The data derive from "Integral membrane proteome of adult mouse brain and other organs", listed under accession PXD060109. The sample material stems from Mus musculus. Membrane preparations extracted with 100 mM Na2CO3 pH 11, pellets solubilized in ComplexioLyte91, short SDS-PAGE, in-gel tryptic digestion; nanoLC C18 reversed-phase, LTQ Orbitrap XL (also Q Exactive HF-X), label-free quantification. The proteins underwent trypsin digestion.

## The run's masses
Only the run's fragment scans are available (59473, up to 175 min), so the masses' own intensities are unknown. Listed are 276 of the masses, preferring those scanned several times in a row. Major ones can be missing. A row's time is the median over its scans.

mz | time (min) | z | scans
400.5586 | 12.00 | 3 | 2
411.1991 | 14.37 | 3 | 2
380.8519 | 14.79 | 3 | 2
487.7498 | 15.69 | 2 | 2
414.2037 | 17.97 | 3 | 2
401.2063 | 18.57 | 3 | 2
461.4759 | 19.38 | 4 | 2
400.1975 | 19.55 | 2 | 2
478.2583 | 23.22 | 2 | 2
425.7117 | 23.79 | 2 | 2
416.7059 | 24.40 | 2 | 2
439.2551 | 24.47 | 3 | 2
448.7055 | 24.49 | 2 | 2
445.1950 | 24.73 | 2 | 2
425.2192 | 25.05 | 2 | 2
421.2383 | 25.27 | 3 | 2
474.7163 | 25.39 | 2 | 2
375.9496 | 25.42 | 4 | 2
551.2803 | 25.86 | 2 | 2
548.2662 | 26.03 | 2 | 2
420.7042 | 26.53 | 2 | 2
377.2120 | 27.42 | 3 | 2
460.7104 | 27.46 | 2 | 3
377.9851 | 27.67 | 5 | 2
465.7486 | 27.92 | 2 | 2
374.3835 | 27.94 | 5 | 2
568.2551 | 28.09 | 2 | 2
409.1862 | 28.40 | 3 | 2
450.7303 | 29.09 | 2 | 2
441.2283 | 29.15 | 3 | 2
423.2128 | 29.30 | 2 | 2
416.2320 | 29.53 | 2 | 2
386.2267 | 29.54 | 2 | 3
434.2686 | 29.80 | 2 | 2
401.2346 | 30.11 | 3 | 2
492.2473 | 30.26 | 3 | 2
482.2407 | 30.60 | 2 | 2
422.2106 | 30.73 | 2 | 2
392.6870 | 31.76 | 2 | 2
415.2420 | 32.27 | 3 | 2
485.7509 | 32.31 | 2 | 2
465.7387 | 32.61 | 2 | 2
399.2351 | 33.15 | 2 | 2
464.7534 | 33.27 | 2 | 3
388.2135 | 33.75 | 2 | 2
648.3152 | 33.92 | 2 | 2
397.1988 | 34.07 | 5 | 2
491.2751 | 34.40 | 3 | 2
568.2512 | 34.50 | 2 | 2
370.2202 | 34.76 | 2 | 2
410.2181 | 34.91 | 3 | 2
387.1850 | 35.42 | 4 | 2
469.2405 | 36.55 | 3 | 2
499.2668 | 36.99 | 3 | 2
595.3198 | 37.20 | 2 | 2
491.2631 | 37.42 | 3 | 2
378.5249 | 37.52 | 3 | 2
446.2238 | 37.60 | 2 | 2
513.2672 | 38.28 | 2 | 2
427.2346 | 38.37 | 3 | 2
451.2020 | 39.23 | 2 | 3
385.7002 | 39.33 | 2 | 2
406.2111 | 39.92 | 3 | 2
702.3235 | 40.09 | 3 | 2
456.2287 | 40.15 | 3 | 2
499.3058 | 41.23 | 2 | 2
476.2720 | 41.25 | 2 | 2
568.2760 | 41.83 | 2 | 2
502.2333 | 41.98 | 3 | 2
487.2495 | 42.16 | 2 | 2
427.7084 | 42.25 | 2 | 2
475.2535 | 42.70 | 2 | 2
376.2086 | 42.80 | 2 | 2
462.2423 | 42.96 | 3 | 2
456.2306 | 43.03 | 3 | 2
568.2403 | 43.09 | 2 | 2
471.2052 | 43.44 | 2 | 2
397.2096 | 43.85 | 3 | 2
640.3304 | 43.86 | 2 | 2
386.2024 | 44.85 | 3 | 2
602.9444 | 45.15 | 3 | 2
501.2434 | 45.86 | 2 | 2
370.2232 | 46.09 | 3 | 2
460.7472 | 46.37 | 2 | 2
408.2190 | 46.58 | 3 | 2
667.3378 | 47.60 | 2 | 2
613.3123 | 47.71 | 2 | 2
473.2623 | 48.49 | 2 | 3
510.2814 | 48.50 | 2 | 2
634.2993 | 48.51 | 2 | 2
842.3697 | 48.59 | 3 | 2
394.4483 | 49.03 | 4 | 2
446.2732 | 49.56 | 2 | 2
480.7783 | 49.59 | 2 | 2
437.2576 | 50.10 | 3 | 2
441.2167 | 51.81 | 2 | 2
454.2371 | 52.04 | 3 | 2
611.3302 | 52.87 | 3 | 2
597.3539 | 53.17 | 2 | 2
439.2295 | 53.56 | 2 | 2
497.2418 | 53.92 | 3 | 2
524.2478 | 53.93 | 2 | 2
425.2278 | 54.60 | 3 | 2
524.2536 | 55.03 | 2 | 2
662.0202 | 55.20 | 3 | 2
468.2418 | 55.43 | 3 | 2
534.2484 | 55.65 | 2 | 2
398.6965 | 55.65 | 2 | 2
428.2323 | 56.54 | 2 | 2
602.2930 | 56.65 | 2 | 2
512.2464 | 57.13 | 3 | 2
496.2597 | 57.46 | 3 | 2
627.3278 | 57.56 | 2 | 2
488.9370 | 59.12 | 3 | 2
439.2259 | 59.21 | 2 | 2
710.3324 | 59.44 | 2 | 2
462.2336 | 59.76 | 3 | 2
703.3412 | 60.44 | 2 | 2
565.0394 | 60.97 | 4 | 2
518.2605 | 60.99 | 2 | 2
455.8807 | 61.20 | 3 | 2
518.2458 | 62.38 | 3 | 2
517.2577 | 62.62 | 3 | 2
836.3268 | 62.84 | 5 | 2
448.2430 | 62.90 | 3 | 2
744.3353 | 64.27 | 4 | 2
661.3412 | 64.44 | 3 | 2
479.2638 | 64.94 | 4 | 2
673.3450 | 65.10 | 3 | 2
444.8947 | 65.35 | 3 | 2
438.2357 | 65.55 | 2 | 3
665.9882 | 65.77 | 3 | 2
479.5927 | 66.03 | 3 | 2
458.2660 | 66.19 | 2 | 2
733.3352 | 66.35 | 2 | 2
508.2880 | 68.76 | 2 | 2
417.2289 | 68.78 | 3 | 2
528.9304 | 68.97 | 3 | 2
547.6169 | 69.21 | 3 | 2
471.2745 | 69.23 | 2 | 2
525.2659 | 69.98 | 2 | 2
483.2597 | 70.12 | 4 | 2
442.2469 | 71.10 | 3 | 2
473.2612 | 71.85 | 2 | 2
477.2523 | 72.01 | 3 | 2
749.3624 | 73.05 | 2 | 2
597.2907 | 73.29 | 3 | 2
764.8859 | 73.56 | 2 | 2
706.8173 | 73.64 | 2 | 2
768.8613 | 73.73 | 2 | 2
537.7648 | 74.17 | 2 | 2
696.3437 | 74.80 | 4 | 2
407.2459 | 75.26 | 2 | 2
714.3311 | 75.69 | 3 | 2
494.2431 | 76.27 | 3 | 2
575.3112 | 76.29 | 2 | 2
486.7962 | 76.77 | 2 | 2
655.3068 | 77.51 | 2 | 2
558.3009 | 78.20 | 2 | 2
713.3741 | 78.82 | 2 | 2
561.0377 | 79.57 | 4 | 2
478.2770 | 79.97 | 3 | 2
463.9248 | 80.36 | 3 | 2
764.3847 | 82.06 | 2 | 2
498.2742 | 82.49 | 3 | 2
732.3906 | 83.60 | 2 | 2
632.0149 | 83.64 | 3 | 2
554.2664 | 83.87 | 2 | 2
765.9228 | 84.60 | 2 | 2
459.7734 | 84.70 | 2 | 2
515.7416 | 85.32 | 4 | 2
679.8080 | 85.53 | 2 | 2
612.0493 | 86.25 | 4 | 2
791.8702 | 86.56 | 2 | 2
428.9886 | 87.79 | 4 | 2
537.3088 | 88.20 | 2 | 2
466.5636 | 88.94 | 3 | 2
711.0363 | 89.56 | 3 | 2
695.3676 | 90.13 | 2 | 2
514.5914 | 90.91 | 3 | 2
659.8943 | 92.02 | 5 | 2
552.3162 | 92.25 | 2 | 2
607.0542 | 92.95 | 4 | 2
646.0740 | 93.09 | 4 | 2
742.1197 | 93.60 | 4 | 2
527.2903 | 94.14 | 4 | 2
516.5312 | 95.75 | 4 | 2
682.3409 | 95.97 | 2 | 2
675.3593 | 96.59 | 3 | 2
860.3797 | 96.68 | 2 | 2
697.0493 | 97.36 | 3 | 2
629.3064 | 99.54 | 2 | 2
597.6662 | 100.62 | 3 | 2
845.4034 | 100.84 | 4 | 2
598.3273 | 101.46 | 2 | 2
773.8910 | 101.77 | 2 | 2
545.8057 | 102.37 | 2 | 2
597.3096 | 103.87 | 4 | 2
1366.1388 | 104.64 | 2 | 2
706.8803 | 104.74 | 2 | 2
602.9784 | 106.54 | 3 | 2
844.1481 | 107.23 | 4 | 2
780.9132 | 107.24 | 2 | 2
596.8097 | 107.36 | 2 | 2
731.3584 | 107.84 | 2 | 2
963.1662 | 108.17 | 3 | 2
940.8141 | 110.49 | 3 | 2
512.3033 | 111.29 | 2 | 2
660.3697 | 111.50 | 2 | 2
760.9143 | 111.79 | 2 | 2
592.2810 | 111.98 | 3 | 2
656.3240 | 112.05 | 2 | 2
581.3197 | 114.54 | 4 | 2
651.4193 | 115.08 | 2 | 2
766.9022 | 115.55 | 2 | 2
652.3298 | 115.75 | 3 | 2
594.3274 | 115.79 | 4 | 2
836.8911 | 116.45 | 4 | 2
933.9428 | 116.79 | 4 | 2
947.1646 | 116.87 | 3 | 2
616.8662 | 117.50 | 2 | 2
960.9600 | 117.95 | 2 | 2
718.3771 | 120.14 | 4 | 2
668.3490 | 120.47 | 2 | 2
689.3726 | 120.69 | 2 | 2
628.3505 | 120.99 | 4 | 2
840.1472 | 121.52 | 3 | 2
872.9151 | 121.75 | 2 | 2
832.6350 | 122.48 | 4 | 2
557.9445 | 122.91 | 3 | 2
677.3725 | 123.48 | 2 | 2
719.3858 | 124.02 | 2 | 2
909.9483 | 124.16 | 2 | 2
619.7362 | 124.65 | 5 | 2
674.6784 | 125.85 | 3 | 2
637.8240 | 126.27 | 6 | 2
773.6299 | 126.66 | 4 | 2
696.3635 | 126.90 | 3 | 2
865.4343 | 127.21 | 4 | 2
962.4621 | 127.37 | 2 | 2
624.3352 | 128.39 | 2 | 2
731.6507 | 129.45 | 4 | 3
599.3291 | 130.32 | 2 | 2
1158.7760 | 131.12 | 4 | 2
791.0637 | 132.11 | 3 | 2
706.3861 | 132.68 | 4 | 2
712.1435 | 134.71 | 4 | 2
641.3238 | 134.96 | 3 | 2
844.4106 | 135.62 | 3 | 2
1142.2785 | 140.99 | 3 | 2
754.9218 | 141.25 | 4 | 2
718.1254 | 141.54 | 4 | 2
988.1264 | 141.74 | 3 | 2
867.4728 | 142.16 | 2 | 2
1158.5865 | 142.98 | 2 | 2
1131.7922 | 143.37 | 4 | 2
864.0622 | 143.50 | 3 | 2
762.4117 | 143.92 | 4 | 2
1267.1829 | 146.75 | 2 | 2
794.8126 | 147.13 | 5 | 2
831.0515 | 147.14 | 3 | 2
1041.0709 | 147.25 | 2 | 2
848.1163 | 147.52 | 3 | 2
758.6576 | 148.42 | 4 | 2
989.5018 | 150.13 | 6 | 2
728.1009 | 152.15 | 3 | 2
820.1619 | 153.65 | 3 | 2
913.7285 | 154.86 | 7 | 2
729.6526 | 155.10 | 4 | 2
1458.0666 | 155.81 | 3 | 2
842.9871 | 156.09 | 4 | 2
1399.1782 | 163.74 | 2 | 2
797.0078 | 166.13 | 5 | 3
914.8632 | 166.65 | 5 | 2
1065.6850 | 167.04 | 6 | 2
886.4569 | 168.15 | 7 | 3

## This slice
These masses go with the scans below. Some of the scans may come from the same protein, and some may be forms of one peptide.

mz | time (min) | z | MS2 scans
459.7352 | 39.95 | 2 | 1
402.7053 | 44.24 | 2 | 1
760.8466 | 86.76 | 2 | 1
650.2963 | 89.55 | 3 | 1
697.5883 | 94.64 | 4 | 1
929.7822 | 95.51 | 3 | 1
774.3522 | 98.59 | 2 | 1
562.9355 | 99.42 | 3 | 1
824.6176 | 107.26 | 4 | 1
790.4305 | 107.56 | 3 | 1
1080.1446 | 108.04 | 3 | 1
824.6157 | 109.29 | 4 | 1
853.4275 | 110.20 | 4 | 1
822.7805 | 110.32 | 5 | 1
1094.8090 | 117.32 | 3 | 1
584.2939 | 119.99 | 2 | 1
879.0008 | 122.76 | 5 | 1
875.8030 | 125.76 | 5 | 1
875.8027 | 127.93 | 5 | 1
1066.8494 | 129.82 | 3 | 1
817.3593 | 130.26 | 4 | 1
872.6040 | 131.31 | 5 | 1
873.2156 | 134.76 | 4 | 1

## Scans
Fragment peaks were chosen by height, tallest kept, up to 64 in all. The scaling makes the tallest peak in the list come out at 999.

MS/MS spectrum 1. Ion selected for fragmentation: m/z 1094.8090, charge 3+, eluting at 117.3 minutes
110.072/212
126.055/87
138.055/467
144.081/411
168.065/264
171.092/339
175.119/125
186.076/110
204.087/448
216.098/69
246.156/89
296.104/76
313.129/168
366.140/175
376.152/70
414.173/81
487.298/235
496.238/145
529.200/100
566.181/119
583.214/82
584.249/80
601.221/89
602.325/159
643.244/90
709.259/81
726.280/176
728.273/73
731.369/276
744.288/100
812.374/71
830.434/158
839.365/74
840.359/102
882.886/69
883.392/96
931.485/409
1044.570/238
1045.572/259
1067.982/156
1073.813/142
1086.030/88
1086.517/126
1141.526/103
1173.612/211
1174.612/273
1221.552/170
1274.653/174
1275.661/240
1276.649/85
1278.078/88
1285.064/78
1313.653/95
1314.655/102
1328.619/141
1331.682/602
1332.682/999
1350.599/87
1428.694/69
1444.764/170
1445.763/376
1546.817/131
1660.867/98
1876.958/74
Peak identities: -
ID: no confident match

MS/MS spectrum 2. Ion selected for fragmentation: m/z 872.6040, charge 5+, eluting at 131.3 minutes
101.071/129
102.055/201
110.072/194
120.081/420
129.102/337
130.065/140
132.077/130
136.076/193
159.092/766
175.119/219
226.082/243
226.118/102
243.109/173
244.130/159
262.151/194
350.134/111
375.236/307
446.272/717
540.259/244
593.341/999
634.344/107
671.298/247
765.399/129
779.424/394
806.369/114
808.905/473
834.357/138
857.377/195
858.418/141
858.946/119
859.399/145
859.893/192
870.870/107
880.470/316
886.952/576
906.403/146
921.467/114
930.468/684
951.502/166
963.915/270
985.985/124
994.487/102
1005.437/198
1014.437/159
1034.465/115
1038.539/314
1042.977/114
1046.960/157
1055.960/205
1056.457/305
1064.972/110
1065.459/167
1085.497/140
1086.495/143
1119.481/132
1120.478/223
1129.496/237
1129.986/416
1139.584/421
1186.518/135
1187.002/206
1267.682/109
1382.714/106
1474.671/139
Peak identities:
mz,ion
101.071,immonium Q
102.055,immonium E
110.072,immonium H
120.081,immonium F
159.092,immonium W
175.119,y_1+
243.109,int(NQ)
244.130,int(DK)
262.151,y_2+
350.134,int(SFD)
375.236,y_3+
446.272,y_4+
540.259,b_5+
593.341,y_5+
634.344,y_11++
671.298,b_6+
765.399,y_13++
779.424,y_6+
806.369,b_13++
808.905,y_14++
857.377,b_7+
870.870,b_14++
880.470,y_7+
886.952,y_16++
906.403,b_15++
921.467,y_17-H2O++
930.468,y_17++
951.502,y_8+
963.915,b_16++
985.985,y_18-NH3++
994.487,y_18++
1005.437,b_17-H2O++
1014.437,b_17++
1038.539,y_9+
1055.960,b_18-H2O++
1056.457,b_18-NH3++
1064.972,b_18++
1119.481,b_9+
1120.478,b_19-H2O++
1129.496,b_19++
1139.584,y_10+
1186.518,b_20++
1267.682,y_11+
1382.714,y_12+
1474.671,b_12+
ID: MTVAHMWFDNQIHEADTTENQSGVSFDKTSATWFALSR (99%)
From: Sodium/potassium-transporting ATPase subunit alpha-1 (Atp1a1, Q8VDN2)

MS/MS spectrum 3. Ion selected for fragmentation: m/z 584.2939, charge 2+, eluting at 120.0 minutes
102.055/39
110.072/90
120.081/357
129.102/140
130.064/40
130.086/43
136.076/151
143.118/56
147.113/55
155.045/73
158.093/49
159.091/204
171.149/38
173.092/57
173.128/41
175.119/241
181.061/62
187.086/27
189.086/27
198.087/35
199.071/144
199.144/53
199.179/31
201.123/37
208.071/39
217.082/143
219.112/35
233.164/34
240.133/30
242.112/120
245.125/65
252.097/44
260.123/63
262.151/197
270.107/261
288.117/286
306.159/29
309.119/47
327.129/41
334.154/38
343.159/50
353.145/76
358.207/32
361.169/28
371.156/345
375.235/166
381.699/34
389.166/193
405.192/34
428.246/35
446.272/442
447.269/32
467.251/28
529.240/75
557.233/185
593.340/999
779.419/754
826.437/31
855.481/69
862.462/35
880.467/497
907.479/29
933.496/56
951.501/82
Compared with scan 2, this peptide measures about 3191.41 Da lighter. Recurring here: scan 2's y_1+, y_2+, y_3+, y_4+, y_5+, y_6+, y_7+ and y_8+.
Peak identities:
mz,ion
102.055,a_1+
120.081,immonium F
158.093,y_1-NH3+
159.091,immonium W
173.092,int(AT)
173.128,int(LS-CO)
175.119,y_1+
189.086,a_2+
199.071,b_2-H2O+
201.123,int(LS)
217.082,b_2+
219.112,int(FA)
245.125,y_2-NH3+
260.123,a_3+
262.151,y_2+
270.107,b_3-H2O+
288.117,b_3+
306.159,int(WF-CO)
334.154,int(WF)
358.207,y_3-NH3+
361.169,a_4+
371.156,b_4-H2O+
375.235,y_3+
381.699,y_6-NH3++
389.166,b_4+
405.192,int(WFA)
446.272,y_4+
467.251,y_8-H2O++
557.233,b_5-H2O+
593.340,y_5+
779.419,y_6+
862.462,y_7-H2O+
880.467,y_7+
933.496,y_8-H2O+
951.501,y_8+
ID: [+27.9949]-TSATWFALSR (90%)
From: Sodium/potassium-transporting ATPase subunit alpha-1 (Atp1a1, Q8VDN2)

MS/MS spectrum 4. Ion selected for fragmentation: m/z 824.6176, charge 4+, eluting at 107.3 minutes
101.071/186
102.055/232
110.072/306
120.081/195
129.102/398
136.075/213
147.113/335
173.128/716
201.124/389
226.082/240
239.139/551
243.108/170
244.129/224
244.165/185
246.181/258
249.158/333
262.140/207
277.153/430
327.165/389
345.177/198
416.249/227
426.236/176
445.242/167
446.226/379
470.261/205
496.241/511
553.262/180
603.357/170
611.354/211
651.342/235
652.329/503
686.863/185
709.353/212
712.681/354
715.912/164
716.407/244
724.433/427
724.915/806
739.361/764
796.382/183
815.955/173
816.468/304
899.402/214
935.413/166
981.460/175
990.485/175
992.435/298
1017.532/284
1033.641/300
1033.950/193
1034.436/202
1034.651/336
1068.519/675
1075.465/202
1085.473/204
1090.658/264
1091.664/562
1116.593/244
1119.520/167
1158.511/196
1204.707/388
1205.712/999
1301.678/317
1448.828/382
Peak identities:
mz,ion
101.071,immonium Q
102.055,immonium E
110.072,immonium H
120.081,immonium F
129.102,y_1-H2O+
147.113,y_1+
244.129,y_2-H2O+
262.140,y_2+
496.241,y_4+
652.329,y_6+
739.361,y_7+
899.402,b_14++
981.460,y_9+
992.435,b_16++
1033.950,b_17-H2O++
1034.436,b_17-NH3++
ID: MTVAHMWFDNQIH[+57.0215]EADTTENQSGVSFDK (15%); or MTVAH[+57.0215]MWFDNQIHEADTTENQSGVSFDK (15%)
Same sequence; the site is what is uncertain.
From: Sodium/potassium-transporting ATPase subunit alpha-1 (Atp1a1, Q8VDN2), if the peptide is right

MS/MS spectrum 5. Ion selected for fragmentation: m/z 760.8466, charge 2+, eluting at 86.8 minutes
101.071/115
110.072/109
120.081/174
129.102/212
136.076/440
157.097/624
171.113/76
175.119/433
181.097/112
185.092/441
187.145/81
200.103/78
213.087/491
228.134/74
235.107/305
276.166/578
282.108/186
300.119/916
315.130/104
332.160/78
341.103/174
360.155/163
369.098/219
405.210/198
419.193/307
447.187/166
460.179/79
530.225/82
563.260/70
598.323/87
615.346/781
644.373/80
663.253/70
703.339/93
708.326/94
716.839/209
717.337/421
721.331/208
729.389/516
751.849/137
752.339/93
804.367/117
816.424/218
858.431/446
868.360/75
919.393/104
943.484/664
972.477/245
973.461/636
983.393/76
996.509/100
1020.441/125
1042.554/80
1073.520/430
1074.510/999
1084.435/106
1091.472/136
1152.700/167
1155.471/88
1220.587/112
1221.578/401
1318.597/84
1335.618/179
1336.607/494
Peak identities:
mz,ion
120.081,immonium F
157.097,a_2+
175.119,y_1+
185.092,b_2+
213.087,int(PD)
276.166,y_2+
282.108,b_3-H2O+
300.119,b_3+
360.155,int(PDF)
405.210,y_3+
419.193,a_4+
447.187,b_4+
530.225,b_5-H2O+
598.323,y_5-NH3+
615.346,y_5+
708.326,y_12-H2O++
717.337,y_12++
729.389,y_6+
751.849,prec-H2O++
752.339,prec-NH3++
858.431,y_7+
973.461,y_8+
1074.510,y_9+
1221.578,y_10+
1318.597,y_11-H2O+
1336.607,y_11+
ID: SPDFTN[+0.9840]ENPLETR (99%)
From: Sodium/potassium-transporting ATPase subunit alpha-1 (Atp1a1, Q8VDN2)

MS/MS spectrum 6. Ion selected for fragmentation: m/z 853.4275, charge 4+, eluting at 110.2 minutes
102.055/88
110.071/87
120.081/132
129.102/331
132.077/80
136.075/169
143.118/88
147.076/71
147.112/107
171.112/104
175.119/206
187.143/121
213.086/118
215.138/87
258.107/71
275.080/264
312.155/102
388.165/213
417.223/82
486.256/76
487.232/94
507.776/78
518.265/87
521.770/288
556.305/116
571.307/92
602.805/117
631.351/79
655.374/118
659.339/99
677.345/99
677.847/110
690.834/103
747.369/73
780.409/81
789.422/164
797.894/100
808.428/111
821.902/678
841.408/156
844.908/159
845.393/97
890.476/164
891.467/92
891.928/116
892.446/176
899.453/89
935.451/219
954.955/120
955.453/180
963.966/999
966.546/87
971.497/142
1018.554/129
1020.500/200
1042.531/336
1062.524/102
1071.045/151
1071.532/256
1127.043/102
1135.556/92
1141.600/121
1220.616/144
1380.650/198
Peak identities:
mz,ion
102.055,immonium E
143.118,int(AV-CO)
171.112,int(AV)
175.119,y_1+
187.143,int(TL-CO)
215.138,int(TL)
275.080,b_2+
388.165,b_3+
417.223,y_3+
486.256,b_8++
487.232,b_4+
518.265,y_4+
521.770,b_9++
571.307,b_10++
631.351,y_5+
677.345,b_12-H2O++
677.847,b_12-NH3++
690.834,y_12++
747.369,y_13++
789.422,y_7+
797.894,y_14++
841.408,y_15++
890.476,y_8+
891.928,y_16++
935.451,y_17++
954.955,y_18-H2O++
955.453,y_18-NH3++
963.966,y_18++
971.497,b_8+
1018.554,y_9+
1020.500,y_19++
1042.531,b_9+
1062.524,y_20-NH3++
1071.045,y_20++
1127.043,y_21-NH3++
1135.556,y_21++
1141.600,b_10+
1220.616,y_11+
1380.650,y_12+
ID: NC[+57.0215]LVKNLEAVETLGSTSTIC[+57.0215]SDKTGTLTQNR (99%)
From: Sodium/potassium-transporting ATPase subunit alpha-1 (Atp1a1, Q8VDN2) (or a close relative)

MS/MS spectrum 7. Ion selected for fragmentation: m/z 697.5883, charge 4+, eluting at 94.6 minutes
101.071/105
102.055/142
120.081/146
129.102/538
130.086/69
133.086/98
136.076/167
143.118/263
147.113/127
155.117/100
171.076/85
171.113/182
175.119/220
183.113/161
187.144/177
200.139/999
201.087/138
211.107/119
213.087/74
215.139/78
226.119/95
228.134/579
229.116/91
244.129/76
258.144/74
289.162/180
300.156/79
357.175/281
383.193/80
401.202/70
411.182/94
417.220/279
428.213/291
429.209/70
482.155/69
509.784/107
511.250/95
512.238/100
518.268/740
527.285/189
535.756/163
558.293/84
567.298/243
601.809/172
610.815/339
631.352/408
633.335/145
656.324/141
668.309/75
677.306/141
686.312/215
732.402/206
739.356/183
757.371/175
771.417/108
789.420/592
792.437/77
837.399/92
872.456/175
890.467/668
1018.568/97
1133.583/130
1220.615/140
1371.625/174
Against scan 6, the neutral mass is about 623.36 Da lighter. The peaks in common include scan 6's y_1+, y_3+, y_4+, y_5+, y_7+, y_8+, y_9+ and y_11+.
Peak identities:
mz,ion
101.071,immonium Q
102.055,immonium E
143.118,int(AV-CO)
171.113,int(AV)
175.119,y_1+
187.144,int(TL-CO)
200.139,a_2+
201.087,int(EA)
211.107,b_2-NH3+
215.139,int(TL)
228.134,b_2+
244.129,int(DK)
258.144,int(LGS)
289.162,y_2+
300.156,int(EAV)
357.175,b_3+
401.202,int(AVET)
411.182,b_4-NH3+
417.220,y_3+
428.213,b_4+
482.155,int(C[+47.9847]SDK)
509.784,y_9++
518.268,y_4+
527.285,b_5+
558.293,y_10-H2O++
567.298,y_10++
601.809,y_11-H2O++
610.815,y_11++
631.352,y_5+
656.324,b_6+
677.306,y_12-H2O++
686.312,y_12++
732.402,y_6+
739.356,b_7-H2O+
757.371,b_7+
771.417,y_7-H2O+
789.420,y_7+
872.456,y_8-H2O+
890.467,y_8+
1018.568,y_9+
1133.583,y_10+
1220.615,y_11+
1371.625,y_12+
ID: NLEAVETLGSTSTIC[+47.9847]SDKTGTLTQNR (90%)
From: Sodium/potassium-transporting ATPase subunit alpha-1 (Atp1a1, Q8VDN2) (or a close relative)

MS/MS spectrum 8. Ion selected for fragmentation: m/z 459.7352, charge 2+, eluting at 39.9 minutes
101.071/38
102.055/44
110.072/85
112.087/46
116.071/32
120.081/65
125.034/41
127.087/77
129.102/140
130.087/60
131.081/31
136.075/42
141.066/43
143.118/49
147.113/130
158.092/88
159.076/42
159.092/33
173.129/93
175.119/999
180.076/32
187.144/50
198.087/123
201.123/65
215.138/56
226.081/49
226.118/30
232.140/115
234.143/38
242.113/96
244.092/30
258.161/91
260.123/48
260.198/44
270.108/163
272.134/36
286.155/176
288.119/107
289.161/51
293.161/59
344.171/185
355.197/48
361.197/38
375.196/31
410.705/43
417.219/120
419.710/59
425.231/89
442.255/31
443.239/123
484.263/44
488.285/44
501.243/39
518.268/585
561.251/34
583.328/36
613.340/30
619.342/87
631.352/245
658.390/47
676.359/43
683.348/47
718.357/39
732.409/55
Relative to scan 6, the neutral mass is about 2492.23 Da lighter. Shared peaks include scan 6's y_1+, y_3+, y_4+ and y_5+.
Peak identities:
mz,ion
101.071,immonium Q
102.055,a_1+
112.087,immonium R-NH3
158.092,y_1-NH3+
159.076,a_2+
175.119,y_1+
187.144,int(TL-CO)
215.138,int(TL)
260.123,a_3+
270.108,b_3-H2O+
272.134,y_2-NH3+
288.119,b_3+
289.161,y_2+
417.219,y_3+
501.243,y_4-NH3+
518.268,y_4+
613.340,y_5-H2O+
631.352,y_5+
ID: [+27.9949]-TGTLTQNR (75%); or TGT[+27.9949]LTQNR (10%)
Same sequence; the site is what is uncertain.
From: Sodium/potassium-transporting ATPase subunit alpha-1 (Atp1a1, Q8VDN2) (or a close relative)

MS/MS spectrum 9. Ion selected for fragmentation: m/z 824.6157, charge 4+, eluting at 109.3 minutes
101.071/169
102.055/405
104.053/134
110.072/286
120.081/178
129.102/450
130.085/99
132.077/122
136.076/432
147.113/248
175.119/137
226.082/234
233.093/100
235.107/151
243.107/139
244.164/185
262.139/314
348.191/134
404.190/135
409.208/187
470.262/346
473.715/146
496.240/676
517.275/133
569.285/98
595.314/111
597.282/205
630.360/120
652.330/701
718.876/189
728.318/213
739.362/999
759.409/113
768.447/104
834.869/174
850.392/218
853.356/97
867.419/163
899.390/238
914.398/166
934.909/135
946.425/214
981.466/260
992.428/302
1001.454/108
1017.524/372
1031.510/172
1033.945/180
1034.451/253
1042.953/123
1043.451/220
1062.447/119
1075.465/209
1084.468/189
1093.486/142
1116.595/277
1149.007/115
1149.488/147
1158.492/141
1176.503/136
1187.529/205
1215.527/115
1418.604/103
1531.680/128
Peak identities:
mz,ion
101.071,immonium Q
102.055,immonium E
104.053,immonium M
110.072,immonium H
120.081,immonium F
129.102,y_1-H2O+
130.085,y_1-NH3+
147.113,y_1+
233.093,b_2+
235.107,int(SF)
243.107,int(NQ)
262.139,y_2+
409.208,y_3+
496.240,y_4+
569.285,a_5+
595.314,y_5+
597.282,b_5+
652.330,y_6+
728.318,b_6+
739.362,y_7+
834.869,b_13++
850.392,y_8-NH3+
867.419,y_8+
899.390,b_14++
914.398,b_7+
934.909,b_15++
981.466,y_9+
992.428,b_16++
1033.945,b_17-H2O++
1034.451,b_17-NH3++
1042.953,b_17++
1043.451,b_8-H2O+
1084.468,b_18-H2O++
1093.486,b_18++
1149.007,b_19-H2O++
1149.488,b_19-NH3++
1158.492,b_9-H2O+
1176.503,b_9+
1418.604,b_11+
1531.680,b_12+
ID: MTVAH[+57.0215]MWFDNQIHEADTTENQSGVSFDK (70%)
From: Sodium/potassium-transporting ATPase subunit alpha-1 (Atp1a1, Q8VDN2), if the peptide is right

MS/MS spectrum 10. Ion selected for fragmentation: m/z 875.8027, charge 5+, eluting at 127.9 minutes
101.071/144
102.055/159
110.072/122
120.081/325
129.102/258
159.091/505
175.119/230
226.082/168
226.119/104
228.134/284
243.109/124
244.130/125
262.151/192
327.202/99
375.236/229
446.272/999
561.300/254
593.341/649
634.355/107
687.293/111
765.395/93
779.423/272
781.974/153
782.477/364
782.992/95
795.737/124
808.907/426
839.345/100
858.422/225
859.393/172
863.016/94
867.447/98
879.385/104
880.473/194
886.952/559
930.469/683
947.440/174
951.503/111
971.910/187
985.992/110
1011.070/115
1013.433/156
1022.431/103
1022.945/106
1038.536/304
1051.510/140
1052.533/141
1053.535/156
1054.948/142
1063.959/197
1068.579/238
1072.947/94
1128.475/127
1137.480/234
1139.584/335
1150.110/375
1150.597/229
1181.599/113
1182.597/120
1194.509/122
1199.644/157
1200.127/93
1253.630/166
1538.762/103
Compared with scan 2, the neutral mass is about 15.99 Da heavier. The peaks in common include scan 2's y_7+, y_8+, y_9+, y_10+, y_13++, y_14++, y_16++ and y_17++. Moved by the same mass, divided by the ion's charge: that scan's b_6+ to 687.293, b_16++ to 971.910, b_17++ to 1022.431, b_19++ to 1137.480, b_20++ to 1194.509.
Peak identities:
mz,ion
101.071,immonium Q
102.055,immonium E
110.072,immonium H
120.081,immonium F
159.091,immonium W
175.119,y_1+
243.109,int(NQ)
244.130,int(DK)
262.151,y_2+
375.236,y_3+
446.272,y_4+
593.341,y_5+
687.293,b_6+
765.395,y_13++
779.423,y_6+
808.907,y_14++
880.473,y_7+
886.952,y_16++
930.469,y_17++
951.503,y_8+
971.910,b_16++
985.992,y_18-NH3++
1013.433,b_17-H2O++
1022.431,b_17++
1038.536,y_9+
1051.510,y_19++
1063.959,b_18-H2O++
1128.475,b_19-H2O++
1137.480,b_19++
1139.584,y_10+
1194.509,b_20++
ID: MTVAHM[+15.9949]WFDNQIHEADTTENQSGVSFDKTSATWFALSR (50%); or M[+15.9949]TVAHMWFDNQIHEADTTENQSGVSFDKTSATWFALSR (45%)
Same sequence; the site is what is uncertain.
From: Sodium/potassium-transporting ATPase subunit alpha-1 (Atp1a1, Q8VDN2)

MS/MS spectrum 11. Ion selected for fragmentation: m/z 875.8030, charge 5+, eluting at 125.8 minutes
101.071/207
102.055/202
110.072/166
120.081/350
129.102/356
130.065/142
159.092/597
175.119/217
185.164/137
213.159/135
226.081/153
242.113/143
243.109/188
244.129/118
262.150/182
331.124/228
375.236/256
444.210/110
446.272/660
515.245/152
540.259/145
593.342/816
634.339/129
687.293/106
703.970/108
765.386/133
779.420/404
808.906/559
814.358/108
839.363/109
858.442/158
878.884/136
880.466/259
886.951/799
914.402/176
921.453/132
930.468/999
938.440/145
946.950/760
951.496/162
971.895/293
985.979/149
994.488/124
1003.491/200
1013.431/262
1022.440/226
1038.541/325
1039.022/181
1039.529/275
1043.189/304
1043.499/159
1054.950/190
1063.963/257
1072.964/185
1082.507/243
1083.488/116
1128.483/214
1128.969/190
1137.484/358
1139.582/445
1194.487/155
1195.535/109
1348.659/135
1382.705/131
Relative to scan 2, the neutral mass is about 15.99 Da heavier. Recurring here: scan 2's y_10+, y_11++, y_12+, y_13++, y_14++, y_16++, y_17++ and y_18++. Shifted by that mass, divided by the ion's charge: scan 2's b_6+ to 687.293, b_13++ to 814.358, b_14++ to 878.884, b_15++ to 914.402, b_17++ to 1022.440.
Peak identities:
mz,ion
101.071,immonium Q
102.055,immonium E
110.072,immonium H
120.081,immonium F
159.092,immonium W
175.119,y_1+
243.109,int(NQ)
244.129,int(DK)
262.150,y_2+
375.236,y_3+
446.272,y_4+
540.259,b_5+
593.342,y_5+
634.339,y_11++
687.293,b_6+
765.386,y_13++
779.420,y_6+
808.906,y_14++
814.358,b_13++
839.363,b_21+++
858.442,y_15++
878.884,b_14++
880.466,y_7+
886.951,y_16++
914.402,b_15++
921.453,y_17-H2O++
930.468,y_17++
951.496,y_8+
985.979,y_18-NH3++
994.488,y_18++
1013.431,b_17-H2O++
1022.440,b_17++
1038.541,y_9+
1063.963,b_18-H2O++
1072.964,b_18++
1128.483,b_19-H2O++
1128.969,b_19-NH3++
1137.484,b_19++
1139.582,y_10+
1382.705,y_12+
ID: MTVAHM[+15.9949]WFDNQIHEADTTENQSGVSFDKTSATWFALSR (85%); or M[+15.9949]TVAHMWFDNQIHEADTTENQSGVSFDKTSATWFALSR (10%)
Same sequence; the site is what is uncertain.
From: Sodium/potassium-transporting ATPase subunit alpha-1 (Atp1a1, Q8VDN2)

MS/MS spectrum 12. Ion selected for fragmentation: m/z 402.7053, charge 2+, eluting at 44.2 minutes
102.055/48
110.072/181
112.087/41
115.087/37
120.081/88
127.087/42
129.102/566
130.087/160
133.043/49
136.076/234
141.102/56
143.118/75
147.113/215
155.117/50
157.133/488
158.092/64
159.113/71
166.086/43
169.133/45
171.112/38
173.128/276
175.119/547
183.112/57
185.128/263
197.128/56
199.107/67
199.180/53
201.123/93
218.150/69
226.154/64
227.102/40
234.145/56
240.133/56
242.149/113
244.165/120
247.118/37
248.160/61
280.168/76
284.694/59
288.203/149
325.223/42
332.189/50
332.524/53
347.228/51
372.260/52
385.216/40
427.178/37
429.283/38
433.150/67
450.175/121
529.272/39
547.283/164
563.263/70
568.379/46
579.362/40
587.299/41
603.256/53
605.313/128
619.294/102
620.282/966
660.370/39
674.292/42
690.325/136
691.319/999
Peak identities:
mz,ion
112.087,immonium R-NH3
133.043,immonium C(cam)
143.118,int(GL-CO)
157.133,a_2+
158.092,y_1-NH3+
171.112,int(GL)
175.119,y_1+
185.128,b_2+
242.149,b_3+
433.150,y_3-NH3+
450.175,y_3+
563.263,y_4+
603.256,y_5-NH3+
620.282,y_5+
674.292,y_6-NH3+
691.319,y_6+
ID: IAGLC[+57.0215]N[+0.9840]R (99%)
From: Sodium/potassium-transporting ATPase subunit alpha-1 (Atp1a1, Q8VDN2) (or a close relative)

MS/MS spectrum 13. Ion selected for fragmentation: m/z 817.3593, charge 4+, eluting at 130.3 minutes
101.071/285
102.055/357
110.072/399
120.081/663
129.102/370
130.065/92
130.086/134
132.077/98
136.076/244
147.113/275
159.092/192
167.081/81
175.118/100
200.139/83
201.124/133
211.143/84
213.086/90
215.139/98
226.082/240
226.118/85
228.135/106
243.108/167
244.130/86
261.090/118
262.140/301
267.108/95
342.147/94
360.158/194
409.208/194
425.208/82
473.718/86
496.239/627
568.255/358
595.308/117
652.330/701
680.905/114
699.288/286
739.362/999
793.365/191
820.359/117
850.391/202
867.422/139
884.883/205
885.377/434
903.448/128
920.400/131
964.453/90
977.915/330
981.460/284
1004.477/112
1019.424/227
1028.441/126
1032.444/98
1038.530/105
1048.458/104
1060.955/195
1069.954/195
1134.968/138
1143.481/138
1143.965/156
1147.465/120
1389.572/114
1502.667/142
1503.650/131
Peak identities:
mz,ion
101.071,immonium Q
102.055,immonium E
110.072,immonium H
120.081,immonium F
129.102,y_1-H2O+
130.086,y_1-NH3+
147.113,y_1+
159.092,immonium W
201.124,int(TV)
243.108,int(NQ)
244.130,y_2-H2O+
261.090,b_2+
262.140,y_2+
267.108,int(HE)
342.147,b_3-H2O+
360.158,b_3+
409.208,y_3+
425.208,y_8-H2O++
496.239,y_4+
568.255,b_5+
595.308,y_5+
652.330,y_6+
699.288,b_6+
739.362,y_7+
820.359,b_13++
850.391,y_8-NH3+
867.422,y_8+
884.883,b_14++
885.377,b_7+
920.400,b_15++
977.915,b_16++
981.460,y_9+
1019.424,b_17-H2O++
1028.441,b_17++
1032.444,b_8+
1069.954,b_18-H2O++
1134.968,b_19-NH3++
1143.481,b_19++
1147.465,b_9+
1389.572,b_11+
1502.667,b_12+
ID: [+27.9949]-MTVAHMWFDNQIHEADTTENQSGVSFDK (75%)
From: Sodium/potassium-transporting ATPase subunit alpha-1 (Atp1a1, Q8VDN2), if the peptide is right

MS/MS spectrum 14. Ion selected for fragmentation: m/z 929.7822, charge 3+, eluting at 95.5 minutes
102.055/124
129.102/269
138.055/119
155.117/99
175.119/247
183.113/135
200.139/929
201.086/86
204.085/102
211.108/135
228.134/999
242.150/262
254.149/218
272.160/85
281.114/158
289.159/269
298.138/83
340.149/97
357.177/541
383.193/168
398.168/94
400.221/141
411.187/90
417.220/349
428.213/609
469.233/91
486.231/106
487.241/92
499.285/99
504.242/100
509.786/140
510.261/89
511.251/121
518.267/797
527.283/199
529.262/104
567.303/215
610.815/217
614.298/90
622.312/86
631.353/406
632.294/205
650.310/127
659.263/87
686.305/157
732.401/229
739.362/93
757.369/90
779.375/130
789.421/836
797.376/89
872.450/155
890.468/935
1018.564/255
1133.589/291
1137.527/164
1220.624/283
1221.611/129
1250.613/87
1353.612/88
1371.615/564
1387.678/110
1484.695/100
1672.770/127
Same neutral mass as scan 7, in a different charge state. Recurring here: scan 7's y_9+, y_9++, y_10+, y_10++, y_11+, y_11++, y_12+ and y_12++.
Peak identities:
mz,ion
102.055,immonium E
175.119,y_1+
200.139,a_2+
201.086,int(EA)
211.108,b_2-NH3+
228.134,b_2+
254.149,int(TLG-H2O)
272.160,int(TLG)
289.159,y_2+
340.149,b_3-NH3+
357.177,b_3+
400.221,a_4+
411.187,b_4-NH3+
417.220,y_3+
428.213,b_4+
499.285,a_5+
509.786,y_9++
518.267,y_4+
527.283,b_5+
567.303,y_10++
610.815,y_11++
631.353,y_5+
686.305,y_12++
732.401,y_6+
739.362,b_7-H2O+
757.369,b_7+
789.421,y_7+
872.450,y_8-H2O+
890.468,y_8+
1018.564,y_9+
1133.589,y_10+
1220.624,y_11+
1353.612,y_12-H2O+
1371.615,y_12+
1484.695,y_13+
1672.770,y_15+
ID: NLEAVETLGSTSTIC[+47.9847]SDKTGTLTQNR (90%)
From: Sodium/potassium-transporting ATPase subunit alpha-1 (Atp1a1, Q8VDN2) (or a close relative)

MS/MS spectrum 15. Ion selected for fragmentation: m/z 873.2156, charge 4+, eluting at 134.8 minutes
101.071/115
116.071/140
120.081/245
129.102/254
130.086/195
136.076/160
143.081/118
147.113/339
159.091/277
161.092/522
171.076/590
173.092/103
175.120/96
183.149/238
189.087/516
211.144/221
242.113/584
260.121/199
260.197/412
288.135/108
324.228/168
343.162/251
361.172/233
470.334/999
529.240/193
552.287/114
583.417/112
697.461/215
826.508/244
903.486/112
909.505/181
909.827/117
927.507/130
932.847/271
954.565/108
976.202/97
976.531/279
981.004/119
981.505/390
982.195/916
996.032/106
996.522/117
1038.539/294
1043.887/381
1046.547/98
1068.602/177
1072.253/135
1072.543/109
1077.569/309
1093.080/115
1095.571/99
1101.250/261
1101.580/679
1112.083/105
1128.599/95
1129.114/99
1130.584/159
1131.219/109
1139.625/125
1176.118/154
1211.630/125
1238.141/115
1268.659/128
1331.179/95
Peak identities:
mz,ion
101.071,immonium Q
120.081,immonium F
129.102,y_1-H2O+
130.086,y_1-NH3+
147.113,y_1+
159.091,immonium W
161.092,a_2+
171.076,b_2-H2O+
173.092,int(AT)
183.149,int(LP-CO)
189.087,b_2+
211.144,int(LP)
242.113,b_3-H2O+
260.121,b_3+
260.197,y_2+
288.135,int(TW)
324.228,int(LPI)
343.162,b_4-H2O+
361.172,b_4+
470.334,y_4+
529.240,b_5-H2O+
552.287,b_10-H2O++
583.417,y_5+
697.461,y_6+
826.508,y_7+
932.847,y_25+++
954.565,y_8+
1038.539,b_19++
1043.887,y_27+++
1068.602,y_9+
1077.569,b_29+++
1093.080,y_19++
1101.250,y_29+++
1101.580,y_29+++ isotope
1112.083,b_20++
1128.599,y_20++
1139.625,y_10+
1176.118,b_21++
1211.630,b_22++
1268.659,b_23++
ID: TSATWFALSRIAGLC[+57.0215]NRAVFQANQENLPILK (99%)
From: Sodium/potassium-transporting ATPase subunit alpha-1 (Atp1a1, Q8VDN2)

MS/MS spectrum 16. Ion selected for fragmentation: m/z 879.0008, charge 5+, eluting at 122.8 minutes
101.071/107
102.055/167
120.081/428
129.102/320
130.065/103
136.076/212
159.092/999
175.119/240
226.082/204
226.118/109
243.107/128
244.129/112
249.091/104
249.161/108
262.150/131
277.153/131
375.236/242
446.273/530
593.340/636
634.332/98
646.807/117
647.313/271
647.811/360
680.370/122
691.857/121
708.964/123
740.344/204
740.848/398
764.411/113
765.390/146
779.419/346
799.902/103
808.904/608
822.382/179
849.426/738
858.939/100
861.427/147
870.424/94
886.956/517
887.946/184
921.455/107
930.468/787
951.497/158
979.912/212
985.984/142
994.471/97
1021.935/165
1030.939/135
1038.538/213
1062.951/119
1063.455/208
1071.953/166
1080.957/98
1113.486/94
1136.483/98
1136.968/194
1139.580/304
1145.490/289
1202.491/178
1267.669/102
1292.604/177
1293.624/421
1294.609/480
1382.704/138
Relative to scan 11, the neutral mass is about 15.99 Da heavier. Shared peaks include that scan's y_9+, y_10+, y_11++, y_12+, y_13++, y_14++, y_16++ and y_17++. Moved by the same mass, divided by the ion's charge: scan 11's b_18++ to 1080.957, b_19++ to 1145.490.
Peak identities:
mz,ion
101.071,immonium Q
102.055,immonium E
120.081,immonium F
159.092,immonium W
175.119,y_1+
243.107,int(NQ)
244.129,int(DK)
249.091,b_2+
262.150,y_2+
375.236,y_3+
446.273,y_4+
593.340,y_5+
634.332,y_11++
691.857,y_12++
765.390,y_13++
779.419,y_6+
799.902,y_14-H2O++
808.904,y_14++
849.426,y_15-H2O++
886.956,y_16++
921.455,y_17-H2O++
930.468,y_17++
951.497,y_8+
979.912,b_16++
985.984,y_18-NH3++
1021.935,b_17-NH3++
1038.538,y_9+
1071.953,b_18-H2O++
1080.957,b_18++
1136.483,b_19-H2O++
1136.968,b_19-NH3++
1139.580,y_10+
1145.490,b_19++
1202.491,b_20++
1267.669,y_11+
1382.704,y_12+
ID: M[+15.9949]TVAHM[+15.9949]WFDNQIHEADTTENQSGVSFDKTSATWFALSR (99%)
From: Sodium/potassium-transporting ATPase subunit alpha-1 (Atp1a1, Q8VDN2)

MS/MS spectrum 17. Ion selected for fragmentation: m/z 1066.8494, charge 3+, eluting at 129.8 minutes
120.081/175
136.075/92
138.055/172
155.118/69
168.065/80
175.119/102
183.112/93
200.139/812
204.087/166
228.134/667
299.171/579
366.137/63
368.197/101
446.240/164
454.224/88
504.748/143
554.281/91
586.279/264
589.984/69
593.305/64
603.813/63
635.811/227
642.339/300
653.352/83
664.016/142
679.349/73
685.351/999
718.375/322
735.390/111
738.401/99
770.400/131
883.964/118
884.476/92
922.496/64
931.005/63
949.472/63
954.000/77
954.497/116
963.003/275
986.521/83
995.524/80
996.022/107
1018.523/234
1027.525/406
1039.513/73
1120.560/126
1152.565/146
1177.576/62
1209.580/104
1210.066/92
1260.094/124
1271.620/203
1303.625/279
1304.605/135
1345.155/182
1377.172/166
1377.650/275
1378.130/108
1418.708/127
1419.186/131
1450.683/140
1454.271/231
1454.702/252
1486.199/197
Peak identities:
mz,ion
120.081,immonium F
136.075,immonium Y
175.119,y_1+
200.139,a_2+
228.134,b_2+
299.171,b_3+
368.197,y_6++
446.240,b_4+
454.224,y_8++
504.748,y_9++
554.281,y_10-CH4SO++
586.279,y_10++
593.305,b_5+
603.813,y_11-CH4SO++
635.811,y_11++
653.352,y_12-CH4SO++
685.351,y_12++
718.375,y_6-NH3+
735.390,y_6+
738.401,y_14-CH4SO++
770.400,y_14++
883.964,y_16++
931.005,y_18-CH4SO++
954.000,y_18-H2O++
954.497,y_18-NH3++
963.003,y_18++
995.524,y_19-CH4SO++
996.022,y_19-CH4SO++ isotope
1018.523,y_19-H2O++
1027.525,y_19++
1120.560,y_21-CH4SO++
1152.565,y_21++
1177.576,y_22-CH4SO++
1209.580,y_22++
1260.094,y_23++
1271.620,y_24-CH4SO++
1303.625,y_24++
1450.683,y_26++
1486.199,y_27++
ID: NIAFFSTNC[+47.9847]VEGTARGIVVYTGDRTVM[+15.9949]GR (85%)
From: Sodium/potassium-transporting ATPase subunit alpha-1 (Atp1a1, Q8VDN2)

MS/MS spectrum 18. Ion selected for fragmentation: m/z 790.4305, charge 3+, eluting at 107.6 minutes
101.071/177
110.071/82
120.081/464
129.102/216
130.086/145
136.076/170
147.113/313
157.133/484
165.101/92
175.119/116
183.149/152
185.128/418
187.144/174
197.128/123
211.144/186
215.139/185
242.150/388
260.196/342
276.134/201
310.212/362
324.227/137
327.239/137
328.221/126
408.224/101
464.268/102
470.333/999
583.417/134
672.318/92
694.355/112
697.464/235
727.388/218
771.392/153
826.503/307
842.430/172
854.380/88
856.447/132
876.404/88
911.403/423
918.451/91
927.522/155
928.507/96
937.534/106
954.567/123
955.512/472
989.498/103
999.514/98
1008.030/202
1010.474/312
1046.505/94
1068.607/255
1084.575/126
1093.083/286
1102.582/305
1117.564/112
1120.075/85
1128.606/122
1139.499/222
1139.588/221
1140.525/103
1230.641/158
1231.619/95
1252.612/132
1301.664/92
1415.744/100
Relative to scan 15, this peptide measures about 1120.56 Da lighter. Shared peaks include that scan's y_4+, y_5+, y_6+, y_7+, y_8+, y_9+, y_19++ and y_20++.
Peak identities:
mz,ion
101.071,immonium Q
120.081,immonium F
129.102,y_1-H2O+
130.086,y_1-NH3+
147.113,y_1+
157.133,a_2+
183.149,int(LP-CO)
185.128,b_2+
187.144,y_3++
211.144,int(LP)
242.150,b_3+
260.196,y_2+
276.134,int(FQ)
324.227,int(LPI)
470.333,y_4+
583.417,y_5+
697.464,y_6+
826.503,y_7+
856.447,b_8+
927.522,a_9+
937.534,y_8-NH3+
954.567,y_8+
955.512,b_9+
999.514,y_17-NH3++
1008.030,y_17++
1068.607,y_9+
1084.575,b_10-H2O+
1093.083,y_19++
1102.582,b_10+
1120.075,y_20-NH3++
1128.606,y_20++
1230.641,b_11+
1301.664,b_12+
ID: IAGLC[+57.0215]NRAVFQANQENLPILK (99%)
From: Sodium/potassium-transporting ATPase subunit alpha-1 (Atp1a1, Q8VDN2)

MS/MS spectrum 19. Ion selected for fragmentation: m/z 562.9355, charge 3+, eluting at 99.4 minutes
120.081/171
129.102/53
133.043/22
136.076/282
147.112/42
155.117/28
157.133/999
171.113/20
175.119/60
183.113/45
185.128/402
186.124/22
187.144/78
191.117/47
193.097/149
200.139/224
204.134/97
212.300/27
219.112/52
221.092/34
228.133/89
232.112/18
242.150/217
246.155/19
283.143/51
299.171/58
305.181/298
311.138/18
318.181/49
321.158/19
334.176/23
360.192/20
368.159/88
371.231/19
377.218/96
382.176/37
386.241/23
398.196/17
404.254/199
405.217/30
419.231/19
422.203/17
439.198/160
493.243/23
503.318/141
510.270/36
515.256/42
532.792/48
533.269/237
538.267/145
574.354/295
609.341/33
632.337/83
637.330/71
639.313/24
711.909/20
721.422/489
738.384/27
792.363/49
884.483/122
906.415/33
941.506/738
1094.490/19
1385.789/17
Against scan 17, this peptide measures about 1511.74 Da lighter. Shared peaks include scan 17's b_2+, b_3+ and y_1+.
Peak identities:
mz,ion
120.081,immonium F
133.043,immonium C(cam)
175.119,y_1+
200.139,a_2+
228.133,b_2+
246.155,y_2+
299.171,b_3+
515.256,y_5-H2O+
533.269,y_5+
632.337,y_6+
792.363,y_7+
906.415,y_8+
1094.490,y_10+
ID: NIAFFSTNC[+57.0215]VEGTAR (99%)
From: Sodium/potassium-transporting ATPase subunit alpha-1 (Atp1a1, Q8VDN2)

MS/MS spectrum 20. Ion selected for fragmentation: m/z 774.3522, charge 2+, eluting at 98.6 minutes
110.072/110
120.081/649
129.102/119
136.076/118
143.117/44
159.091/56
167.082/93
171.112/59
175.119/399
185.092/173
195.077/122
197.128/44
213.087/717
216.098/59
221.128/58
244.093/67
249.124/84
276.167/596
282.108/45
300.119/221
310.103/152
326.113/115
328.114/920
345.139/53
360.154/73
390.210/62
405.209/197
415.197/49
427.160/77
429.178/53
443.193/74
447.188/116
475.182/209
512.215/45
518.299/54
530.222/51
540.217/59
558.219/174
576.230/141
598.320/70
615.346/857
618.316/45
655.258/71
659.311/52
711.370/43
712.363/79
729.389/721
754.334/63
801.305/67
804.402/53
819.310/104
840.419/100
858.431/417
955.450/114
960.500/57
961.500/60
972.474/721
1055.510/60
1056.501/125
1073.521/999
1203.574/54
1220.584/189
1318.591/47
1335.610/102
Relative to scan 5, the neutral mass is about 27.01 Da heavier. Shared peaks include scan 5's y_1+, y_2+, y_3+, y_5+, y_6+ and y_7+.
Peak identities:
mz,ion
120.081,immonium F
175.119,y_1+
185.092,a_2+
195.077,b_2-H2O+
213.087,b_2+
216.098,int(TN)
221.128,int(FT-CO)
244.093,int(NE)
249.124,int(FT)
276.167,y_2+
300.119,a_3+
310.103,b_3-H2O+
328.114,b_3+
345.139,int(TNE)
360.154,int(PDF)
405.209,y_3+
447.188,a_4+
475.182,b_4+
518.299,y_4+
558.219,b_5-H2O+
576.230,b_5+
598.320,y_5-NH3+
615.346,y_5+
659.311,y_11-H2O++
712.363,y_6-NH3+
729.389,y_6+
801.305,b_7-H2O+
819.310,b_7+
840.419,y_7-H2O+
858.431,y_7+
955.450,y_8-NH3+
972.474,y_8+
1055.510,y_9-H2O+
1056.501,y_9-NH3+
1073.521,y_9+
1203.574,y_10-NH3+
1220.584,y_10+
1318.591,y_11-NH3+
1335.610,y_11+
ID: [+27.9949]-SPDFTNENPLETR (90%)
From: Sodium/potassium-transporting ATPase subunit alpha-1 (Atp1a1, Q8VDN2)

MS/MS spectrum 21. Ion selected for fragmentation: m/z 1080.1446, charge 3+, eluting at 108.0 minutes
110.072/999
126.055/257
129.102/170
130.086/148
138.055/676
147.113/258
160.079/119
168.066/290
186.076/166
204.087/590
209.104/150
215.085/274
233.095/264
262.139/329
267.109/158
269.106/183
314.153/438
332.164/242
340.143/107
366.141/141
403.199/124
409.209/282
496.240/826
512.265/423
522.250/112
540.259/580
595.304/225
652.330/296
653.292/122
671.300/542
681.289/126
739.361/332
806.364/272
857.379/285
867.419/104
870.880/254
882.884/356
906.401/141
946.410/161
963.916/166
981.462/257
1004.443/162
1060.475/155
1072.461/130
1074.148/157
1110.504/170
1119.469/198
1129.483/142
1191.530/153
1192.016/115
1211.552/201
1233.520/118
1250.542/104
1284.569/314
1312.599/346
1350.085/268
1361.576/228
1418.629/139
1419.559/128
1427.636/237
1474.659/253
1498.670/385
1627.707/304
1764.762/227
Relative to scan 2, this peptide measures about 1120.57 Da lighter. Shared peaks include scan 2's b_7+, b_9+, b_12+, b_13++, b_14++, b_15++, b_16++ and b_19++. Shifted by that mass: that scan's y_11+ to 147.113 (y_1+ here), y_12+ to 262.139 (y_2+ here).
Peak identities:
mz,ion
110.072,immonium H
129.102,y_1-H2O+
130.086,y_1-NH3+
147.113,y_1+
209.104,int(AH)
215.085,b_2-H2O+
233.095,b_2+
262.139,y_2+
267.109,int(HE)
269.106,int(HM)
314.153,b_3-H2O+
332.164,b_3+
340.143,int(AHM)
403.199,b_4+
409.209,y_3+
496.240,y_4+
512.265,a_5+
522.250,b_5-H2O+
540.259,b_5+
595.304,y_5+
652.330,y_6+
653.292,b_6-H2O+
671.300,b_6+
681.289,b_11++
739.361,y_7+
806.364,b_13++
857.379,b_7+
867.419,y_8+
870.880,b_14++
882.884,y_16++
906.401,b_15++
963.916,b_16++
981.462,y_9+
1004.443,b_8+
1060.475,y_19++
1074.148,prec-H2O+++
1110.504,y_10+
1119.469,b_9+
1129.483,b_19++
1191.530,y_21++
1211.552,y_11+
1233.520,b_10+
1250.542,b_21++
1284.569,y_22++
1312.599,y_12+
1350.085,y_23++
1361.576,b_11+
1427.636,y_13+
1474.659,b_12+
1498.670,y_14+
1627.707,y_15+
1764.762,y_16+
ID: MTVAHMWFDNQIHEADTTENQSGVSFDK (99%)
From: Sodium/potassium-transporting ATPase subunit alpha-1 (Atp1a1, Q8VDN2)

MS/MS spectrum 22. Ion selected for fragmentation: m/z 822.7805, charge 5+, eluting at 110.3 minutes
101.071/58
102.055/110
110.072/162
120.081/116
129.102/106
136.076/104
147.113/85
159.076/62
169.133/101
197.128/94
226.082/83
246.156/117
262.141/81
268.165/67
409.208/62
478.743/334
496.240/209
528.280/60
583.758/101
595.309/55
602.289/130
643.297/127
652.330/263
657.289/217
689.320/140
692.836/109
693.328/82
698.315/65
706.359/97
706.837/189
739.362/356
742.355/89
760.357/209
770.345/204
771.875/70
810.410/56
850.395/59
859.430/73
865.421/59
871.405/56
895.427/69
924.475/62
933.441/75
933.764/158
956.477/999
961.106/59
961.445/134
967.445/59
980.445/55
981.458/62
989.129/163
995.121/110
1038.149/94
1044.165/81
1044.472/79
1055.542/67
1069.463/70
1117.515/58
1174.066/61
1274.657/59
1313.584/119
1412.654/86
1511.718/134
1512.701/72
Compared with scan 21, the neutral mass is about 871.45 Da heavier. The peaks in common include scan 21's y_1+, y_2+, y_3+, y_4+, y_5+, y_6+, y_7+ and y_9+. Moved by the same mass: scan 21's b_4+ to 1274.657 (b_12+ here).
Peak identities:
mz,ion
101.071,immonium Q
102.055,immonium E
110.072,immonium H
120.081,immonium F
129.102,y_1-H2O+
147.113,y_1+
159.076,b_2+
262.141,y_2+
409.208,y_3+
496.240,y_4+
595.309,y_5+
652.330,y_6+
706.359,b_13++
739.362,y_7+
771.875,b_14++
850.395,y_8-NH3+
871.405,b_22+++
933.441,b_24+++
981.458,y_9+
1044.472,b_18-NH3++
1274.657,b_12+
ID: TGTLTQNRMTVAHMWFDNQIHEADTTENQSGVSFDK (90%)
From: Sodium/potassium-transporting ATPase subunit alpha-1 (Atp1a1, Q8VDN2)

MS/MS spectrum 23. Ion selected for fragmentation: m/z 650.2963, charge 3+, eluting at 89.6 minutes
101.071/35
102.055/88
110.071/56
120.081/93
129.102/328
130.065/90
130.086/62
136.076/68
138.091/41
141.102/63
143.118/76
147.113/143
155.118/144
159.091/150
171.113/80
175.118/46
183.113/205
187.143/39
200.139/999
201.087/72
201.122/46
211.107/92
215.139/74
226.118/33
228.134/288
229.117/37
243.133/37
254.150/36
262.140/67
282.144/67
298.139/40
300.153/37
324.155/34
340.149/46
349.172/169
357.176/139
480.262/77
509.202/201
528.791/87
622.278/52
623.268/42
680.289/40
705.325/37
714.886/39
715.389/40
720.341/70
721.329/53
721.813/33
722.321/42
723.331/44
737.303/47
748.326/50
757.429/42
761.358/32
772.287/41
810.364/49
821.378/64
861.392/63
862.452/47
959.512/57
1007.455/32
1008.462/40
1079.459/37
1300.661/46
Peak identities:
mz,ion
102.055,immonium E
129.102,y_1-H2O+
130.086,y_1-NH3+
143.118,int(AV-CO)
147.113,y_1+
171.113,int(AV)
187.143,int(TL-CO)
200.139,a_2+
201.087,int(EA)
211.107,b_2-NH3+
215.139,int(TL)
228.134,b_2+
243.133,int(LE)
262.140,y_2+
282.144,int(EAV-H2O)
300.153,int(EAV)
340.149,b_3-NH3+
349.172,y_3+
357.176,b_3+
509.202,y_4+
622.278,y_5+
680.289,b_6+
705.325,y_6-H2O+
723.331,y_6+
810.364,y_7+
ID: NLEAVETLGSTSTIC[+57.0215]SDK with an aluminium ion in place of three protons (+23.958 Da); the site is not settled (90%)
From: Sodium/potassium-transporting ATPase subunit alpha-1 (Atp1a1, Q8VDN2) (or a close relative)

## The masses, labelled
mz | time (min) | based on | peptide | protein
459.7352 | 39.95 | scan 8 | [+27.9949]-TGTLTQNR (site uncertain) | Atp1a1 (or a close relative)
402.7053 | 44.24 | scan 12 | IAGLC[+57.0215]N[+0.9840]R | Atp1a1 (or a close relative)
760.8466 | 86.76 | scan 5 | SPDFTN[+0.9840]ENPLETR | Atp1a1
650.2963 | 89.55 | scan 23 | NLEAVETLGSTSTIC[+57.0215]SDK, carrying an aluminium ion in place of three protons (+23.958 Da) at an undetermined site | Atp1a1 (or a close relative)
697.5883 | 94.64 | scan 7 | NLEAVETLGSTSTIC[+47.9847]SDKTGTLTQNR | Atp1a1 (or a close relative)
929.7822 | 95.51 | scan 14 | NLEAVETLGSTSTIC[+47.9847]SDKTGTLTQNR | Atp1a1 (or a close relative)
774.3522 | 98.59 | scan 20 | [+27.9949]-SPDFTNENPLETR | Atp1a1
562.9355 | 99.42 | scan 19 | NIAFFSTNC[+57.0215]VEGTAR | Atp1a1
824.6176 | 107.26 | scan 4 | MTVAHMWFDNQIH[+57.0215]EADTTENQSGVSFDK (only a guess) | Atp1a1, if the peptide is right
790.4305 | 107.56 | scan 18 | IAGLC[+57.0215]NRAVFQANQENLPILK | Atp1a1
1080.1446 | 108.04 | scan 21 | MTVAHMWFDNQIHEADTTENQSGVSFDK | Atp1a1
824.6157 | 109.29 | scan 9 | MTVAH[+57.0215]MWFDNQIHEADTTENQSGVSFDK (uncertain) | Atp1a1, if the peptide is right
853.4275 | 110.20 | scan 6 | NC[+57.0215]LVKNLEAVETLGSTSTIC[+57.0215]SDKTGTLTQNR | Atp1a1 (or a close relative)
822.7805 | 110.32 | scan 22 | TGTLTQNRMTVAHMWFDNQIHEADTTENQSGVSFDK | Atp1a1
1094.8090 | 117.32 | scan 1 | unknown | -
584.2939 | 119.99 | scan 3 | [+27.9949]-TSATWFALSR | Atp1a1
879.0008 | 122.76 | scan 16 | M[+15.9949]TVAHM[+15.9949]WFDNQIHEADTTENQSGVSFDKTSATWFALSR | Atp1a1
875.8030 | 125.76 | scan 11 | MTVAHM[+15.9949]WFDNQIHEADTTENQSGVSFDKTSATWFALSR (site uncertain) | Atp1a1
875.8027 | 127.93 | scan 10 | MTVAHM[+15.9949]WFDNQIHEADTTENQSGVSFDKTSATWFALSR (site uncertain) | Atp1a1
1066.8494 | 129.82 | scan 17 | NIAFFSTNC[+47.9847]VEGTARGIVVYTGDRTVM[+15.9949]GR | Atp1a1
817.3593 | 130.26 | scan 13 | [+27.9949]-MTVAHMWFDNQIHEADTTENQSGVSFDK (uncertain) | Atp1a1, if the peptide is right
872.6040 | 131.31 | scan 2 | MTVAHMWFDNQIHEADTTENQSGVSFDKTSATWFALSR | Atp1a1
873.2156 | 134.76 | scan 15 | TSATWFALSRIAGLC[+57.0215]NRAVFQANQENLPILK | Atp1a1

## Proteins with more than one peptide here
- Scans 2, 3, 5, 6, 7, 8, 10, 11, 12, 14, 15, 16, 17, 18, 19, 20, 21, 22 and 23: 14 peptides of Sodium/potassium-transporting ATPase subunit alpha-1 (Atp1a1, Q8VDN2). These scans cover residues 228-269 and 355-444 of its 1023 residues. 5 of the peptides could also come from a close relative. Scans 4, 9 and 13 may belong here too.